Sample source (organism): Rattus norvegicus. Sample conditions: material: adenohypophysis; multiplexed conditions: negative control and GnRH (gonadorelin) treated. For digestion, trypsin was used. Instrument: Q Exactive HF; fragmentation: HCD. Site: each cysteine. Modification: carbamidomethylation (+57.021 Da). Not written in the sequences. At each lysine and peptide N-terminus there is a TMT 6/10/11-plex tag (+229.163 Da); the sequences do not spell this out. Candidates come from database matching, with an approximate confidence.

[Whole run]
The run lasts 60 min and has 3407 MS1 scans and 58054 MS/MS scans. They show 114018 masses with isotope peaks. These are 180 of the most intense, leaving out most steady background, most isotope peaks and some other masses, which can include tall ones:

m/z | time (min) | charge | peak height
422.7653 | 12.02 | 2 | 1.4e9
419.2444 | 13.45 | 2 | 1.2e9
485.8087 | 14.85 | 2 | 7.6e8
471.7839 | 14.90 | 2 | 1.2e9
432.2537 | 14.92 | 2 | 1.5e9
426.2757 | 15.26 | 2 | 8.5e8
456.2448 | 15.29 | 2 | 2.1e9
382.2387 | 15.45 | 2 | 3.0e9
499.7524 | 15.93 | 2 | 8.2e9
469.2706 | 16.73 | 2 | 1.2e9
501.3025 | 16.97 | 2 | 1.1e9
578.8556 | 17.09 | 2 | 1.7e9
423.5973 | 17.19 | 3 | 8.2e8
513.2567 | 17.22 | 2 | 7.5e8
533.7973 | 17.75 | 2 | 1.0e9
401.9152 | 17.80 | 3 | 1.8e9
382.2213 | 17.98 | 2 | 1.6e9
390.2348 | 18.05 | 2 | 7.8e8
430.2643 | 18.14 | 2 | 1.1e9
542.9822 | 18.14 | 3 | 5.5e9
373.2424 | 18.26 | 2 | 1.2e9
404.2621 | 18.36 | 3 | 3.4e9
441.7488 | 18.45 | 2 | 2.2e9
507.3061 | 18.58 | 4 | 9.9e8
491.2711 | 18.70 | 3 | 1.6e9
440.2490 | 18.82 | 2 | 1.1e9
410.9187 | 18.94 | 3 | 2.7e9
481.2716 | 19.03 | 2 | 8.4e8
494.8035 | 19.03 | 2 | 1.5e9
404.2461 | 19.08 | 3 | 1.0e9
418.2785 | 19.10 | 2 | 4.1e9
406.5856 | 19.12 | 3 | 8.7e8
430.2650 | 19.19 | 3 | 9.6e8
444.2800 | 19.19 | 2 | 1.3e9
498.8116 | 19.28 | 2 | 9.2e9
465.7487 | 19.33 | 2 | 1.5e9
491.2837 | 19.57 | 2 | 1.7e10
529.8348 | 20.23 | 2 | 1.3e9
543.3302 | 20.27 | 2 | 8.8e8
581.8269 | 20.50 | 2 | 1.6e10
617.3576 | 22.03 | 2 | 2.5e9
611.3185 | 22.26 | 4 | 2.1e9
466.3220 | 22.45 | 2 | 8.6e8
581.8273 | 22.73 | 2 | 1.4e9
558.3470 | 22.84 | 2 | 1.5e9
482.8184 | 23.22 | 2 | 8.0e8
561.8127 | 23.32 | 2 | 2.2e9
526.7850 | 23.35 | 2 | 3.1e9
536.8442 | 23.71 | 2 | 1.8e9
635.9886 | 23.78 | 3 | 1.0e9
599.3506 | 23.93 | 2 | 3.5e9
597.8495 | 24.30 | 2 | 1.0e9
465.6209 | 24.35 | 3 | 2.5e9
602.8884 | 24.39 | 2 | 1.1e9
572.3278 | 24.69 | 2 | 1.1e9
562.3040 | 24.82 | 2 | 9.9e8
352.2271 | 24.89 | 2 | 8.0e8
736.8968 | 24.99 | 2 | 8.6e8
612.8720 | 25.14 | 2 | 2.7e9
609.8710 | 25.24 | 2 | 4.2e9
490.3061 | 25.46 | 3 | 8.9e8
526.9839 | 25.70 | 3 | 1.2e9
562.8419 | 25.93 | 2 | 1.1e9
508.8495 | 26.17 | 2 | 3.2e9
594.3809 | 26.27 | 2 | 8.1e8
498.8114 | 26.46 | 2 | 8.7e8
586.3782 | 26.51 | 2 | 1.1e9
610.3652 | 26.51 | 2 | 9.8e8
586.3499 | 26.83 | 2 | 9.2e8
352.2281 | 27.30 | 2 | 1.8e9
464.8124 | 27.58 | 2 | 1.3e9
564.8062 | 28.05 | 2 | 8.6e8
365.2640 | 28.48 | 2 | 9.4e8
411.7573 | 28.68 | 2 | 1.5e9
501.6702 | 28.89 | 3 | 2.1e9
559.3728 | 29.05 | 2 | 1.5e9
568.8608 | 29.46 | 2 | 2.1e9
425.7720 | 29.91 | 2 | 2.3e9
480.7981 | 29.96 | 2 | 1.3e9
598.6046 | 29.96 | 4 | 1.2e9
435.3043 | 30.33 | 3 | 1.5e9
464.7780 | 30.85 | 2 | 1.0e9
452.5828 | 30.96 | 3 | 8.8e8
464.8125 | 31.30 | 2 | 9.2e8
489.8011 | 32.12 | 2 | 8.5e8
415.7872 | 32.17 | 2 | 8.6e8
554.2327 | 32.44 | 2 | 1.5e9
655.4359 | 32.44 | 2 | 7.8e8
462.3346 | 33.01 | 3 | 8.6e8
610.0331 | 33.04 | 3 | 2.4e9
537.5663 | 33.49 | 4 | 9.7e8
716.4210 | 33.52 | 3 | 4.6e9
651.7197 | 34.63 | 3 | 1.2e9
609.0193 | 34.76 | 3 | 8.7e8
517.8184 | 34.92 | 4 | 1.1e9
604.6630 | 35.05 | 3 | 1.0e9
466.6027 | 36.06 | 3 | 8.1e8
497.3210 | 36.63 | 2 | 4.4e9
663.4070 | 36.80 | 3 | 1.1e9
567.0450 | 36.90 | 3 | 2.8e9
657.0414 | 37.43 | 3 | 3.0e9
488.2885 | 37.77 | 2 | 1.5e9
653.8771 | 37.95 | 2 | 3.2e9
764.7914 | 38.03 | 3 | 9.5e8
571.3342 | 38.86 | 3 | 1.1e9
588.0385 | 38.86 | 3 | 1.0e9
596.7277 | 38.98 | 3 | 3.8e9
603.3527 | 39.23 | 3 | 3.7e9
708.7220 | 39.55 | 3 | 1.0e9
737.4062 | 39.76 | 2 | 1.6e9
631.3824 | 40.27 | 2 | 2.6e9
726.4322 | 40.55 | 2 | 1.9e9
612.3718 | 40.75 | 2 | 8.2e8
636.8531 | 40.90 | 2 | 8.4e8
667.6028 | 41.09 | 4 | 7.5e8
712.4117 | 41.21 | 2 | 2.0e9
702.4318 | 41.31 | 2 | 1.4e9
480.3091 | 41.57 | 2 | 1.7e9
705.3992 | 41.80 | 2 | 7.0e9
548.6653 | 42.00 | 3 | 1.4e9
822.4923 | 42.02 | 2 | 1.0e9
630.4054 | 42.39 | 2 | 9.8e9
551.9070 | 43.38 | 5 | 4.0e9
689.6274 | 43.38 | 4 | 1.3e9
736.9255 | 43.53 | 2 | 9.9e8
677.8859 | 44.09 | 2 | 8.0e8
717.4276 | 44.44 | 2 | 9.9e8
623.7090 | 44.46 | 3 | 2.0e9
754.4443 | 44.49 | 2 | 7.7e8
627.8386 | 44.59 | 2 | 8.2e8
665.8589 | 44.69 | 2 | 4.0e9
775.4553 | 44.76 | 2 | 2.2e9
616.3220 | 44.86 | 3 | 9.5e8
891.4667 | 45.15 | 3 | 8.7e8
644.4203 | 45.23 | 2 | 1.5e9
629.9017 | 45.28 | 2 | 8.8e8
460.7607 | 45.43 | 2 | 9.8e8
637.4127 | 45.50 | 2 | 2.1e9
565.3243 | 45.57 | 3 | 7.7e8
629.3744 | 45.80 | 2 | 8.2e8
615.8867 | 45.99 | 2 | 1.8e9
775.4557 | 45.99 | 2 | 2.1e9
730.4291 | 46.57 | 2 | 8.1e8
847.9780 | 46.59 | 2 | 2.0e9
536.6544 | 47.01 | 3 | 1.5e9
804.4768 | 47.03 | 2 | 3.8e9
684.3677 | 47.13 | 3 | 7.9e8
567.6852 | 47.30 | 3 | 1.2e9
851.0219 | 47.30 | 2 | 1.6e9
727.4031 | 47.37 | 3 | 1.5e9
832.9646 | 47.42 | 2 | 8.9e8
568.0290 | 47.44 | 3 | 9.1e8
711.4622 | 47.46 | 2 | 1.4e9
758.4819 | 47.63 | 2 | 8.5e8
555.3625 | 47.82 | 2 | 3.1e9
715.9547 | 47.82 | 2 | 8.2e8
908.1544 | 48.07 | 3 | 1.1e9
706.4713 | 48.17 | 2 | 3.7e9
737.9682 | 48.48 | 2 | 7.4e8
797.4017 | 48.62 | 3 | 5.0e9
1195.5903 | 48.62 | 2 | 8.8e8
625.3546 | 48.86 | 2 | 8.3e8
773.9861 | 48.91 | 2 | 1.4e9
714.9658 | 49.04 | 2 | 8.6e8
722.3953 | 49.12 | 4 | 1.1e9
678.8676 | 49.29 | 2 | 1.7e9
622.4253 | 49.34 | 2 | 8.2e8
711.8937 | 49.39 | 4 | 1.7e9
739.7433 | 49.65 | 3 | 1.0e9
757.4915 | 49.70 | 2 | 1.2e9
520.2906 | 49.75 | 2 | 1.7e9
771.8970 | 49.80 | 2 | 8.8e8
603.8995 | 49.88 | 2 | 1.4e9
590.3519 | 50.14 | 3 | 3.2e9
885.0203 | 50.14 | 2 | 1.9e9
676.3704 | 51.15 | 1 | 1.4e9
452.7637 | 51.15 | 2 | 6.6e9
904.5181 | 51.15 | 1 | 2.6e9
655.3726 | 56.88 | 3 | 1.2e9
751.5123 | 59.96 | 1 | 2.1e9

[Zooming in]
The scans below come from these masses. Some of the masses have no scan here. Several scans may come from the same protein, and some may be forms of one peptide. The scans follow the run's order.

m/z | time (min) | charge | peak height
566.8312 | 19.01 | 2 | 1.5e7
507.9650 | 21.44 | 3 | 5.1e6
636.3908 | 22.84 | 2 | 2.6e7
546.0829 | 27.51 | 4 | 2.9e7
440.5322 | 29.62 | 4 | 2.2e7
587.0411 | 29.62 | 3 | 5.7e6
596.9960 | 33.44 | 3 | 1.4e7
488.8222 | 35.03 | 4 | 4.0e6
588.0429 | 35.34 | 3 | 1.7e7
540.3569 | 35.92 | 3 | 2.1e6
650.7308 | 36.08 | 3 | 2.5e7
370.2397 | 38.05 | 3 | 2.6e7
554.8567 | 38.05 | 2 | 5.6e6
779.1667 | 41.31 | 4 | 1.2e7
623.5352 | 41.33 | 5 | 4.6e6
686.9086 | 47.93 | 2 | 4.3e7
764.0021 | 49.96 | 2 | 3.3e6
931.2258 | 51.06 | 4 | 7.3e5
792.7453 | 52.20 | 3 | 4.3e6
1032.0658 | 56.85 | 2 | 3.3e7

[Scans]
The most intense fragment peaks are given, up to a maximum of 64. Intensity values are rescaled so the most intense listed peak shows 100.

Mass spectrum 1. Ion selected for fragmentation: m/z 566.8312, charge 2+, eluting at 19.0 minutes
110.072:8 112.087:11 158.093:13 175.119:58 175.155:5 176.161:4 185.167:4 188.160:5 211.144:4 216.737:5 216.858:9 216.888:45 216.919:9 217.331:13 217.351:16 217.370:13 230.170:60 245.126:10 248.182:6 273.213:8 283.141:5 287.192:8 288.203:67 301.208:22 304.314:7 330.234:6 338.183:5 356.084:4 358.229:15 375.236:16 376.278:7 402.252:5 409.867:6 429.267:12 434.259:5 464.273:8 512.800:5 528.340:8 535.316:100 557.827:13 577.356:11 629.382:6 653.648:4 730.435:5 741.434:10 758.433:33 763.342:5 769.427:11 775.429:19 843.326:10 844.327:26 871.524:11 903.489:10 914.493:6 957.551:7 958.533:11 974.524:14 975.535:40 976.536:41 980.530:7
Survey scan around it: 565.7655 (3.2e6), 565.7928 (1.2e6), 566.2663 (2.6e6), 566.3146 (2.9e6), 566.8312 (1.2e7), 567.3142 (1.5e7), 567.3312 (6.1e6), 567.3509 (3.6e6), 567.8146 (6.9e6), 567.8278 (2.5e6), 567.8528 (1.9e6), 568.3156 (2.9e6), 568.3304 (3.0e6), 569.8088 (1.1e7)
Leading candidate: QAVTELSR
Confidence: 98%
Competing matches: none in contention
Fragment ions:
y1	175.119
y3	375.236
y7	775.429
b1	358.229
b2	429.267
b3	528.340
b4	629.382
b5	758.433
b6	871.524
b7	958.533
y1-NH3	158.093
y2-NH3	245.126
a1	330.234
a5	730.435
parent-H2O++	557.827
imm R-NH3	112.087
cleaved tag	230.170

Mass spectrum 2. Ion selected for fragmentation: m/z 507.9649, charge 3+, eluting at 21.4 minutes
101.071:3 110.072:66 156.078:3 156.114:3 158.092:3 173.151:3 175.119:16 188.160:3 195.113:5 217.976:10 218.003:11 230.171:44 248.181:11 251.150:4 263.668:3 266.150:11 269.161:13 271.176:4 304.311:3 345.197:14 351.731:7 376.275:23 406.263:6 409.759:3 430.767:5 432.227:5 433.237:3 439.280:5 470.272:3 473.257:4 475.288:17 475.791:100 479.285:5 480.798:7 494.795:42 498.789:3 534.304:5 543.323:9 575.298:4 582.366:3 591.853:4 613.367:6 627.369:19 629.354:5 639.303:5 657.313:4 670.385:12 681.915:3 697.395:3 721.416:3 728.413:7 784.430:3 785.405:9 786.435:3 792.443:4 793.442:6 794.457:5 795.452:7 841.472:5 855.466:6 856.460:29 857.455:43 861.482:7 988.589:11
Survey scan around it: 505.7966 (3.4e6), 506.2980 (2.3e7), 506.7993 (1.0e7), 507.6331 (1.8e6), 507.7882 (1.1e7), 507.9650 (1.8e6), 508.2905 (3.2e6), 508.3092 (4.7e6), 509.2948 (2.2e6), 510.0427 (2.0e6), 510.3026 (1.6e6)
Leading candidate: KDSAQPPAHL
Confidence: 98%
Competing matches: none in contention
Fragment ions:
y2	269.161
y5	534.304
b2++	351.731
b4++	430.767
b5	988.589
b5++	494.795
b6++	543.323
b7++	591.853
b8++	627.369
y2-H2O	251.150
int(PPA)	266.150
imm Q	101.071
imm H	110.072
cleaved tag	230.171

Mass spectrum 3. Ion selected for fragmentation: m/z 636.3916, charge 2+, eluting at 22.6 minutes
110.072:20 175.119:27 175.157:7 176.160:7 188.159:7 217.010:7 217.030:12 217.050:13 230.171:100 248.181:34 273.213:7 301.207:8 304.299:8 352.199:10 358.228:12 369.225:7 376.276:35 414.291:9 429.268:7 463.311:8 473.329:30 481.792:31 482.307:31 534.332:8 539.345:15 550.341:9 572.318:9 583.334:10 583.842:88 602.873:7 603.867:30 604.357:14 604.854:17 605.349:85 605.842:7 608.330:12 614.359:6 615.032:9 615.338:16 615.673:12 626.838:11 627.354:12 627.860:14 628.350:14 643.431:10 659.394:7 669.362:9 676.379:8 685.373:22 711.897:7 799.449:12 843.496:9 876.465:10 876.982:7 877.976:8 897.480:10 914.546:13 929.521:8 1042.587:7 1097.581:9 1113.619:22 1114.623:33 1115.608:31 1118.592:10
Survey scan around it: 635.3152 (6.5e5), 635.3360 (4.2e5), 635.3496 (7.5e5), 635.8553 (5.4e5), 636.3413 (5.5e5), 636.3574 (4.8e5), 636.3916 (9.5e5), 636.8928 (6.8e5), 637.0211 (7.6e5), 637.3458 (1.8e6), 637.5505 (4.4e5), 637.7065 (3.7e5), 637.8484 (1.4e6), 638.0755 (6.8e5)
Leading candidate: LAAQGEPK
Confidence: 90%
Competing matches: none in contention
Fragment ions:
y1	376.276
y2	473.329
y4	659.394
y7	929.521
b2	414.291
b6	799.449
cleaved tag	230.171

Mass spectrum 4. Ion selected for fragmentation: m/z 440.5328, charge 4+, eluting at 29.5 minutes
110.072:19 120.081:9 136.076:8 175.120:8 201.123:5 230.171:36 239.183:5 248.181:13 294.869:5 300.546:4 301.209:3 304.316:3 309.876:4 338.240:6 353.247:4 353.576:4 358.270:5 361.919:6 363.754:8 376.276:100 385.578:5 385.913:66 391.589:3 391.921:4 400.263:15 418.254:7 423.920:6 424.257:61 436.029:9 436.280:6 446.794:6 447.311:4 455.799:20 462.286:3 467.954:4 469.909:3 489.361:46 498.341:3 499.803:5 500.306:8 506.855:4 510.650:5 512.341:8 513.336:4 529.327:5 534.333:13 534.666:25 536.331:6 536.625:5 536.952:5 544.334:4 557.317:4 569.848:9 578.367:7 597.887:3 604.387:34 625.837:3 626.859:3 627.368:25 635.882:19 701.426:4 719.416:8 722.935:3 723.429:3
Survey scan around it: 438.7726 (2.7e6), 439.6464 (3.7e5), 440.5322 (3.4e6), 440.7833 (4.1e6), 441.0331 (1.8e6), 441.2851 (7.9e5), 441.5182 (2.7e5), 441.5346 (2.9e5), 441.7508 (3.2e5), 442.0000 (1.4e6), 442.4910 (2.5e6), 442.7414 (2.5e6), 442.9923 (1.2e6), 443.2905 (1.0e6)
Leading candidate: RKPSLDDLK
Confidence: 95%
Competing matches: none in contention
Fragment ions:
y1	376.276
y2	489.361
y3	604.387
y4	719.416
b4+++	309.876
b6++	578.367
b6+++	385.913
b7++	635.882
b7+++	424.257
b2-NH3++	363.754
b4-NH3++	455.799
b5-NH3++	512.341
b6-NH3++	569.848
b7-NH3++	627.368
parent-H2O++++	436.029
parent-NH3++++	436.280
int(SL)	201.123
cleaved tag	230.171

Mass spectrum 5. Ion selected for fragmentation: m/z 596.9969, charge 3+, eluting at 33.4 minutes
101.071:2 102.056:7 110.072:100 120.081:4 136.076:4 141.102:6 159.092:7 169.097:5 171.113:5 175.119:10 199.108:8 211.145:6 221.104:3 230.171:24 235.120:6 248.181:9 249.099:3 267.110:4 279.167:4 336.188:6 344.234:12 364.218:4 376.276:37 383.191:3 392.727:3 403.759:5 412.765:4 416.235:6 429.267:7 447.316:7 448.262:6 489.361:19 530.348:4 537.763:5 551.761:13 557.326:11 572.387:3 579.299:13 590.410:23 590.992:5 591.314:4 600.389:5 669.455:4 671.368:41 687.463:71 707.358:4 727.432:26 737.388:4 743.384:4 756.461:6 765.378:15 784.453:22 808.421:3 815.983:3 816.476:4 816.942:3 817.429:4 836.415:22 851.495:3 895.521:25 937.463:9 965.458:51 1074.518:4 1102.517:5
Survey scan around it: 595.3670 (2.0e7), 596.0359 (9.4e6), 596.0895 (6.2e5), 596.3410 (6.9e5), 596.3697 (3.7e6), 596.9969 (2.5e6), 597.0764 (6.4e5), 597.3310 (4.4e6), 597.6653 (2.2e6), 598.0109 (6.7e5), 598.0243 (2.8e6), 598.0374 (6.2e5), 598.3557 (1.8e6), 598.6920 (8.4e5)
Leading candidate: GEYWAEHPTIK
Confidence: 99%
Competing matches: none in contention
Fragment ions:
y1	376.276
y2	489.361
y3	590.410
y4	687.463
y4++	344.234
y5++	412.765
b2	416.235
b3	579.299
b4	765.378
b5	836.415
b6	965.458
b7	1102.517
b7++	551.761
b10++	707.358
y4-H2O	669.455
y5-H2O++	403.759
y10-NH3++	743.384
a4	737.388
a5	808.421
a6	937.463
a7	1074.518
parent-H2O+++	590.992
parent-NH3+++	591.314
int(PT-CO)	171.113
int(PT)	199.108
int(HP)	235.120
int(EH-H2O)	249.099
int(EH)	267.110
imm E	102.056
imm H	110.072
imm Y	136.076
imm W	159.092
cleaved tag	230.171

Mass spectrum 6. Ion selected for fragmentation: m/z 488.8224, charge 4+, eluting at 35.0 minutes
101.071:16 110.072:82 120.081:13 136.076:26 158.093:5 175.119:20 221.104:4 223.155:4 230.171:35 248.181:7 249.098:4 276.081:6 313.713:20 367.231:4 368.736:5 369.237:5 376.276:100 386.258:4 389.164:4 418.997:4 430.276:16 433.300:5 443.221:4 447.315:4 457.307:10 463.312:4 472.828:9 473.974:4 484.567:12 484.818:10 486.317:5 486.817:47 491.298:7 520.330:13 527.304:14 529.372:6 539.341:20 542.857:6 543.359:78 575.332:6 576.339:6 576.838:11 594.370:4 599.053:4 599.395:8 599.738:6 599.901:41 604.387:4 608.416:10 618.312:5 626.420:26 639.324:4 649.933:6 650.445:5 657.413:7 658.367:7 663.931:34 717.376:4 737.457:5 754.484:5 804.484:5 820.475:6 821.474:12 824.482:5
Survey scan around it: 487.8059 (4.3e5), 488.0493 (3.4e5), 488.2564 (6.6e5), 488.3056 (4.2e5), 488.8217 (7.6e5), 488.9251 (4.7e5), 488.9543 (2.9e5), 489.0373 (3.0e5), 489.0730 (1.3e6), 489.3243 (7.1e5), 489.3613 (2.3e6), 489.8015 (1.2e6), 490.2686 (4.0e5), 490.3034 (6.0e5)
Leading candidate: KGNTLLLQHLK
Confidence: 99%
Competing matches: none in contention
Fragment ions:
y1	376.276
y3	626.420
y3++	313.713
y4	754.484
b4++	430.276
b5++	486.817
b6++	543.359
b7++	599.901
b8++	663.931
y4-NH3	737.457
parent-NH3++++	484.567
imm Q	101.071
imm H	110.072
cleaved tag	230.171
parent-NH3++++ isotope	484.818

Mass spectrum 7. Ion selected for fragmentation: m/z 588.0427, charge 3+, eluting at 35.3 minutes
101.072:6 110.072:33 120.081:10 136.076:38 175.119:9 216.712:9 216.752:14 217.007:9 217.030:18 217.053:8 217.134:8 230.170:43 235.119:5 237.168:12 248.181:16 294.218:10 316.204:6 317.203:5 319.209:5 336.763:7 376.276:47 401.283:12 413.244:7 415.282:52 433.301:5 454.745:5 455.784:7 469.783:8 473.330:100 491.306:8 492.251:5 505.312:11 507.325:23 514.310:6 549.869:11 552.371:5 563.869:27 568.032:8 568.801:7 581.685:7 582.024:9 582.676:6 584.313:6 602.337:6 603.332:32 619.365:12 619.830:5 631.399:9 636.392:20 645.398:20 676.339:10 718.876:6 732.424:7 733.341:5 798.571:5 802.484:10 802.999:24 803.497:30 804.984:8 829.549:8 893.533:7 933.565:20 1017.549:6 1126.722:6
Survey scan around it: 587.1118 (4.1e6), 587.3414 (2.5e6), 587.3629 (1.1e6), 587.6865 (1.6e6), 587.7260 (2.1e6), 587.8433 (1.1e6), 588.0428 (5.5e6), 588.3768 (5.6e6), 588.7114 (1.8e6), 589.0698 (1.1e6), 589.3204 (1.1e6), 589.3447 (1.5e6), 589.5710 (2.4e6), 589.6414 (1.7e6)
Leading candidate: KIEPSLYPK
Confidence: 99%
Competing matches: none in contention
Fragment ions:
y1	376.276
y2	473.330
y2++	237.168
y3	636.392
y6	933.565
b1++	294.218
b3	829.549
b3++	415.282
b5++	507.325
b6	1126.722
b6++	563.869
b7++	645.398
y3-NH3	619.365
imm Y	136.076
cleaved tag	230.170

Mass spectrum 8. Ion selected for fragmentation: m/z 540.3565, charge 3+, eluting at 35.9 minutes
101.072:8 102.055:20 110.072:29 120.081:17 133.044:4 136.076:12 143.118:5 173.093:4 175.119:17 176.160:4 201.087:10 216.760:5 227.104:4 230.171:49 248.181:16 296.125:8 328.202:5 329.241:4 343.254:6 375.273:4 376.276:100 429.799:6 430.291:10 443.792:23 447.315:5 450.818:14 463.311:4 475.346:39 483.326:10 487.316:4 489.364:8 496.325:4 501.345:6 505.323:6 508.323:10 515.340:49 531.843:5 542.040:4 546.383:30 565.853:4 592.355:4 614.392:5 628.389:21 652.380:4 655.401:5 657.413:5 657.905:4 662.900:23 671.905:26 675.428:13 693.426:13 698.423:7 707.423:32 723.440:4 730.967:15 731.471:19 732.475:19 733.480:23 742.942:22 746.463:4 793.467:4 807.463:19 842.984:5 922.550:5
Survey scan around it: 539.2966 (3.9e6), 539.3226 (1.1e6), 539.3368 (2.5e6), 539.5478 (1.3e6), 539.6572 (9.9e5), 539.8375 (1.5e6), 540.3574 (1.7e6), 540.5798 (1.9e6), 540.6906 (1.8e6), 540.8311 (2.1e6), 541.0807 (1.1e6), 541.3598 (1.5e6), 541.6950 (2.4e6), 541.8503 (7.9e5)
Leading candidate: VKAEPFIK
Confidence: 95%
Competing matches: none in contention
Fragment ions:
y1	376.276
y2	489.364
y4	733.480
b1	329.241
b4++	443.792
b6++	565.853
int(KAEP)	655.401
imm E	102.055
imm F	120.081
cleaved tag	230.171

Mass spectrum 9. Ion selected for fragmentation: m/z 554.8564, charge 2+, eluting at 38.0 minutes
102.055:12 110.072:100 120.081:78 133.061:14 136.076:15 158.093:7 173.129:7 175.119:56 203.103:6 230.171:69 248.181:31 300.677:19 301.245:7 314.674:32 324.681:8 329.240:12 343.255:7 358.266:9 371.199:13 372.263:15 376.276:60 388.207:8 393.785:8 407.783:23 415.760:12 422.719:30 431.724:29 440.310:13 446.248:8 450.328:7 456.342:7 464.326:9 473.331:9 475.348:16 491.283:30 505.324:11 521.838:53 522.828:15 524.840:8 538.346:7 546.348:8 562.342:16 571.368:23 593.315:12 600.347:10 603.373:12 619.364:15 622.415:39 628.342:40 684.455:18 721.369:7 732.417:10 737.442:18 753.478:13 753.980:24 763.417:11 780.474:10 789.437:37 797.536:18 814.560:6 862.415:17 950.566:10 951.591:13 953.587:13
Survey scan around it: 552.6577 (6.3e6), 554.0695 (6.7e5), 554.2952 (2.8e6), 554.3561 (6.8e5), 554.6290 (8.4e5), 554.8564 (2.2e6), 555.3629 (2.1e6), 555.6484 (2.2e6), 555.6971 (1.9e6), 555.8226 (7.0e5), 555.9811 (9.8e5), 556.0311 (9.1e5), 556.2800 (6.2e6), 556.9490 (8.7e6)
Leading candidate: VLEILHR
Confidence: 98%
Competing matches: none in contention
Fragment ions:
y1	175.119
y4	538.346
y6	780.474
b1	329.240
b3	571.368
b4	684.455
b5	797.536
y1-NH3	158.093
a1	301.245
parent-NH3++	546.348
imm E	102.055
imm H	110.072
cleaved tag	230.171
Further peaks fit a co-eluting peptide: PLYEGLGSGGEK/3 at m/z 555.65, with y1 376.276, b2 440.310, y3 562.342, b3 603.373, y4 619.364, b4 732.417, y6 763.417, b5 789.437

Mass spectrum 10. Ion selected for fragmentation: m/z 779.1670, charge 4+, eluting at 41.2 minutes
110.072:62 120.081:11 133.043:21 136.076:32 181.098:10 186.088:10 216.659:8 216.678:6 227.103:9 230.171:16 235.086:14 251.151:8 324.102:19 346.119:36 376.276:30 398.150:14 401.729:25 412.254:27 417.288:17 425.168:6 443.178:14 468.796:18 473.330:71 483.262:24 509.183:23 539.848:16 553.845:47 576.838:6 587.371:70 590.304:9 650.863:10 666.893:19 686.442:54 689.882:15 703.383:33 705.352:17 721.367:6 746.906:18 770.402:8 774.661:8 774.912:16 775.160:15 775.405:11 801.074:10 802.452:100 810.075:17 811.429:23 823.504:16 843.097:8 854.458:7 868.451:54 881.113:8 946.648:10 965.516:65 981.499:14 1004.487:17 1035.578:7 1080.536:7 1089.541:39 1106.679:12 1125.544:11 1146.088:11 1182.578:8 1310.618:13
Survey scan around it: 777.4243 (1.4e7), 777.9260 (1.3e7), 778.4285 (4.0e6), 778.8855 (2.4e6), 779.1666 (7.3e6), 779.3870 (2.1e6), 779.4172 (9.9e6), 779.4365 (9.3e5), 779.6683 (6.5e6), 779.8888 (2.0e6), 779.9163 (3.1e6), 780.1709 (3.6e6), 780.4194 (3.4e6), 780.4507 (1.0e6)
Leading candidate: KFVLCPECENPETDLHVNPK
Confidence: 99%
Competing matches: none in contention
Fragment ions:
y1	376.276
y2	473.330
y3	587.371
y4	686.442
y5	823.504
y5++	412.254
y6++	468.796
y8++	576.838
y10++	689.882
y15++	1004.487
b3++	417.288
b4	946.648
b5	1106.679
b5++	553.845
b7++	666.893
b8++	746.906
b9++	811.429
b10++	868.451
b12++	981.499
b14++	1089.541
b15++	1146.088
b16+++	810.075
b17+++	843.097
b18+++	881.113
b14-H2O++	1080.536
parent-H2O++++	774.661
parent-NH3++++	774.912
int(PE)	227.103
int(LH)	251.151
int(PETD)	443.178
imm H	110.072
imm F	120.081
imm C(cam)	133.043
cleaved tag	230.171
parent-NH3++++ isotope	775.160
parent-NH3++++ 2nd isotope	775.405

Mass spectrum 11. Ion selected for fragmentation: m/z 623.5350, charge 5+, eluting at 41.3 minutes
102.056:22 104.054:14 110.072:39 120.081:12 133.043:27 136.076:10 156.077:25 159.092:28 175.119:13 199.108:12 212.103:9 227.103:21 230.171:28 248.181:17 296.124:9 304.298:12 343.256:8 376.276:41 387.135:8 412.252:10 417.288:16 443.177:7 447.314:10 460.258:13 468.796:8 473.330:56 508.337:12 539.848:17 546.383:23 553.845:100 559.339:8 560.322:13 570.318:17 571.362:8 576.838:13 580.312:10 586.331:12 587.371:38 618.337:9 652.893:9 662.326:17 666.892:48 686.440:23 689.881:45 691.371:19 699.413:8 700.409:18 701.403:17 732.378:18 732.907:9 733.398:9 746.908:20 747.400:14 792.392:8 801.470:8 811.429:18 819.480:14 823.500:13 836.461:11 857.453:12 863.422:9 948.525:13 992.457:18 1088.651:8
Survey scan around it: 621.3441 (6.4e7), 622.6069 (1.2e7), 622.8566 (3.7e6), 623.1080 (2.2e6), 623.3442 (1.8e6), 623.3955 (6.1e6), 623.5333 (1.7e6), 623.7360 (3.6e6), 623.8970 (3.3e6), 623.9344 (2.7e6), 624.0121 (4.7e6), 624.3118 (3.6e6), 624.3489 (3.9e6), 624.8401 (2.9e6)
Same neutral mass as scan 10, in a different charge state and at about the same time. Recurring here: scan 10's y2, y3, y4, y5, y5++, y6++, y8++ and y10++.
Leading candidate: KFVLCPECENPETDLHVNPK
Confidence: 99%
Competing matches: none in contention
Fragment ions:
y1	376.276
y2	473.330
y3	587.371
y4	686.440
y5	823.500
y5++	412.252
y6++	468.796
y8++	576.838
y10++	689.881
y10+++	460.258
b3++	417.288
b5++	553.845
b7++	666.892
b8++	746.908
b9++	811.429
int(PE-CO)	199.108
int(NP)	212.103
int(PE)	227.103
int(CPE)	387.135
int(PETD)	443.177
imm E	102.056
imm H	110.072
imm F	120.081
imm C(cam)	133.043
cleaved tag	230.171

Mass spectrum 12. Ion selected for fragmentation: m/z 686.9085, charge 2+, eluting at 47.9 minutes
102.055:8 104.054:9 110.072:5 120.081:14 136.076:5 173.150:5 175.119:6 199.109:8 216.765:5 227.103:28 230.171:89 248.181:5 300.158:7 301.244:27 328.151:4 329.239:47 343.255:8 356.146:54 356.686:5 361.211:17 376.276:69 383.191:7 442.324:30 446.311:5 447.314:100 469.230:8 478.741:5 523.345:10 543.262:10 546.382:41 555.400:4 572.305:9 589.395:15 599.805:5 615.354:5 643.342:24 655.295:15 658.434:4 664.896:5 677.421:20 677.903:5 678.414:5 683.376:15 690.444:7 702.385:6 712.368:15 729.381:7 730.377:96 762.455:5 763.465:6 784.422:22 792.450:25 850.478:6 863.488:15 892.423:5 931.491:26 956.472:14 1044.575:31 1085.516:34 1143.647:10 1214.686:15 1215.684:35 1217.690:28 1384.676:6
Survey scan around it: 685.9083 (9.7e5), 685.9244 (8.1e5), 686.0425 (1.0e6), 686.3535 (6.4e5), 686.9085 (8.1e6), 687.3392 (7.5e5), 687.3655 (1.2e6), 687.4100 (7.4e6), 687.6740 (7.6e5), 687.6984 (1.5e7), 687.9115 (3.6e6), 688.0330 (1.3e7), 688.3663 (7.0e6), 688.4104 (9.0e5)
Leading candidate: VLFTCFK
Confidence: 99%
Competing matches: none in contention
Fragment ions:
y1	376.276
y2	523.345
y3	683.376
y4	784.422
y5	931.491
y6	1044.575
b1	329.239
b2	442.324
b3	589.395
b4	690.444
b5	850.478
a1	301.244
parent-H2O++	677.903
imm F	120.081
cleaved tag	230.171
Further peaks fit a co-eluting peptide: MPNASPEELADMVAK/3 at m/z 687.70, with y2 447.314, y3 546.382, b3 572.305, b4 643.342, y4 677.421, b5 730.377, y5 792.450, y6 863.488, b7 956.472, b8 1085.516

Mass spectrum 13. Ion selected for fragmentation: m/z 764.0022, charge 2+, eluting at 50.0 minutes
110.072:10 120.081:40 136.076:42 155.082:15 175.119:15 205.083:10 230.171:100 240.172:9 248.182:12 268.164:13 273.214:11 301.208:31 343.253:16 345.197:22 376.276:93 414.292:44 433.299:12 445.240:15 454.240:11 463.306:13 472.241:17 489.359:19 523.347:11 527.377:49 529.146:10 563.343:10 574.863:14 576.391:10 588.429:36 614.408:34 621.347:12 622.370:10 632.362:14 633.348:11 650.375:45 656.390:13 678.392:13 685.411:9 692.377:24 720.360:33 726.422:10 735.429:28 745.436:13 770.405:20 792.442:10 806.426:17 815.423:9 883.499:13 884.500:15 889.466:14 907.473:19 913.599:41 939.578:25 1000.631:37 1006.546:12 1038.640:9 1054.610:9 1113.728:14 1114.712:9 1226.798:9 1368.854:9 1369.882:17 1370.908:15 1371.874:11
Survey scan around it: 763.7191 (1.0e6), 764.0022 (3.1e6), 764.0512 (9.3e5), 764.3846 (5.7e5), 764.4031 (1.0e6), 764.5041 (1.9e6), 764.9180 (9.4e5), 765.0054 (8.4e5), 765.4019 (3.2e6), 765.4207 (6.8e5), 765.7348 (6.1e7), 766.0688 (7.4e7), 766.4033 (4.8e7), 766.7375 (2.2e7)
Leading candidate: ALISPLDVIK
Confidence: 99%
Competing matches: none in contention
Fragment ions:
y1	376.276
y2	489.359
y3	588.429
y6	913.599
y7	1000.631
y9	1226.798
b1	301.208
b2	414.292
b3	527.377
b4	614.408
b7	939.578
b8	1038.640
a1	273.214
cleaved tag	230.171

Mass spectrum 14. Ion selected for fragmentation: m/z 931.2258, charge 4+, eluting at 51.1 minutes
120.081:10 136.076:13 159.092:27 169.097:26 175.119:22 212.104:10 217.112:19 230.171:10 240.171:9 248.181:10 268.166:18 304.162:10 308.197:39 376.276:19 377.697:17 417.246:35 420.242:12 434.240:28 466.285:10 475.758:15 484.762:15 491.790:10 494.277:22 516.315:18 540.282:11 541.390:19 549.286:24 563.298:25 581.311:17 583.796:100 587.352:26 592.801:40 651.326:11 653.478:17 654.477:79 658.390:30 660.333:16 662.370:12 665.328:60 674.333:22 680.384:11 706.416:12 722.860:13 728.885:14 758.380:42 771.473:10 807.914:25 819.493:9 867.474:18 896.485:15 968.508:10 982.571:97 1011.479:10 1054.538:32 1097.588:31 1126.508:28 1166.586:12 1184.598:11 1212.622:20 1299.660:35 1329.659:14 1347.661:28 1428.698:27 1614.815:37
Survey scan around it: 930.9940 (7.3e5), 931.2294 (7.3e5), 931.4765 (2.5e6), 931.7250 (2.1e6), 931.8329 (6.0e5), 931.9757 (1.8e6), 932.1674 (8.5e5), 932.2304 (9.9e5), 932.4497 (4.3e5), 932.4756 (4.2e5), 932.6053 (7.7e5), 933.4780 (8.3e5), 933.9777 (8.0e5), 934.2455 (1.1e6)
Leading candidate: IHCNITESYPAVPPIWSVESDDPNLAAVLER
Confidence: 99%
Competing matches: none in contention
Fragment ions:
y1	175.119
y2	304.162
y3	417.246
y4	516.315
y5	587.352
y6	658.390
y7	771.473
y9	982.571
y9++	491.790
y10	1097.588
y11	1212.622
y12	1299.660
y13	1428.698
b4++	377.697
b5	867.474
b5++	434.240
b6++	484.762
b7++	549.286
b8	1184.598
b8++	592.801
b9	1347.661
b9++	674.333
b10++	722.860
b11++	758.380
b12	1614.815
b12++	807.914
b16++	1054.538
b6-H2O++	475.758
b7-H2O++	540.282
b8-H2O	1166.586
b8-H2O++	583.796
b9-H2O	1329.659
b9-H2O++	665.328
int(PA)	169.097
int(PN)	212.104
int(PAV)	268.166
int(PPI)	308.197
int(PPIW)	494.277
int(PPIWS)	581.311
imm Y	136.076
imm W	159.092
cleaved tag	230.171

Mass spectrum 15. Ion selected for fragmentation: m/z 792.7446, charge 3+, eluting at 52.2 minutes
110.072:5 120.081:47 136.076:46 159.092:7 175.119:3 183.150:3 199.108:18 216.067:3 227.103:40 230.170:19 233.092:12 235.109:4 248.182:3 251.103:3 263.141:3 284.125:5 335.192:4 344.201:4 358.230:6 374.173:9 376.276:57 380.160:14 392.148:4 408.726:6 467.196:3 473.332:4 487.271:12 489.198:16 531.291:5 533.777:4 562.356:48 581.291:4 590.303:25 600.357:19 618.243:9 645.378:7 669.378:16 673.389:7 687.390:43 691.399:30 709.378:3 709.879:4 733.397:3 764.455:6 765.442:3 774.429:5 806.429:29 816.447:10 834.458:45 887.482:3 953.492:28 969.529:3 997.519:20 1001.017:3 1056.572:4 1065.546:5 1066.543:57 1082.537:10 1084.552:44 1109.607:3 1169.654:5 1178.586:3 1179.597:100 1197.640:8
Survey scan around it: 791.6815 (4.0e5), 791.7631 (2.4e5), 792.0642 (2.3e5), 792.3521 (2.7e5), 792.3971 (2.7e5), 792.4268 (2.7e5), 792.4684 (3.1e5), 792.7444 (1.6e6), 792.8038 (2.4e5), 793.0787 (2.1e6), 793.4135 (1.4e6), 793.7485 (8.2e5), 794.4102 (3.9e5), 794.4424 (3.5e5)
Leading candidate: QELSFYSIPEFDEWK
Confidence: 99%
Competing matches: none in contention
Fragment ions:
y1	376.276
y2	562.356
y3	691.399
y4	806.429
y5	953.492
y6	1082.537
y7	1179.597
y7++	590.303
b1	358.230
b2	487.271
b3	600.357
b4	687.390
b5	834.458
b6	997.519
b7	1084.552
b8	1197.640
y3-H2O	673.389
y7-H2O++	581.291
b4-H2O	669.378
b5-H2O	816.447
b7-H2O	1066.543
a6	969.529
int(PE-CO)	199.108
int(PE)	227.103
int(YS-H2O)	233.092
int(SF)	235.109
int(YS)	251.103
int(PEF)	374.173
int(EFD)	392.148
int(PEFD)	489.198
int(PEFDE)	618.243
imm F	120.081
imm Y	136.076
imm W	159.092
cleaved tag	230.170

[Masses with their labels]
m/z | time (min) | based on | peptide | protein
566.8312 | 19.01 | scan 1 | QAVTELSR | Rpap3
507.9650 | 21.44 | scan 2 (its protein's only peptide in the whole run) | KDSAQPPAHL | Ccs (rests on one peptide)
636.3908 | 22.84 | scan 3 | LAAQGEPK | Slc25a19
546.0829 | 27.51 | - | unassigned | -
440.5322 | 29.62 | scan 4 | RKPSLDDLK | Herc4
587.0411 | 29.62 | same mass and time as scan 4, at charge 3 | RKPSLDDLK | Herc4
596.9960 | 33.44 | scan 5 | GEYWAEHPTIK | Herc4
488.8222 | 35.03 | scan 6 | KGNTLLLQHLK | Ube2q1
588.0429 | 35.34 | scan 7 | KIEPSLYPK | Rpap3
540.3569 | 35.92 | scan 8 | VKAEPFIK | Eif5
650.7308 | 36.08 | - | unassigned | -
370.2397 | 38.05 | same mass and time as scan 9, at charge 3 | VLEILHR | Herc4
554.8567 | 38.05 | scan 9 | VLEILHR | Herc4
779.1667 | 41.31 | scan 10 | KFVLCPECENPETDLHVNPK | Eif5
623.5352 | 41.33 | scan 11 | KFVLCPECENPETDLHVNPK | Eif5
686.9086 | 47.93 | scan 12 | VLFTCFK | Top2b
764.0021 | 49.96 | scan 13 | ALISPLDVIK | Slc25a19
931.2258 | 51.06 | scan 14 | IHCNITESYPAVPPIWSVESDDPNLAAVLER | Ube2q1
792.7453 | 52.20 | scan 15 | QELSFYSIPEFDEWK | Top2b
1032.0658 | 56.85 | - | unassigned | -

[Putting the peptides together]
- Scans 1 and 7: 2 peptides of RNA polymerase II-associated protein 3 (Rpap3, Q68FQ7). These scans cover residues 385-392 and 565-573 of its 659 residues.
- Scans 3 and 13: 2 peptides of Mitochondrial thiamine pyrophosphate carrier (Slc25a19, Q6AYL0). These scans cover residues 31-40 and 146-153 of its 318 residues.
- Scans 4, 5 and 9: 3 peptides of Probable E3 ubiquitin-protein ligase HERC4 (Herc4, Q5PQN1). These scans cover residues 596-602, 827-835 and 960-970 of its 1057 residues.
- Scans 6 and 14: 2 peptides of E2 ubiquitin-conjugating enzyme (Ube2q1, F7FI50). These scans cover residues 104-134 and 140-150 of its 422 residues.
- Scans 8, 10 and 11: 2 peptides of Eukaryotic translation initiation factor 5 (Eif5, Q07205). These scans cover residues 95-114 and 371-378 of its 429 residues.
- Scans 12 and 15: 2 peptides of DNA topoisomerase 2 (Top2b, A0A8I5Y7L4). These scans cover residues 594-608 and 738-744 of its 1614 residues.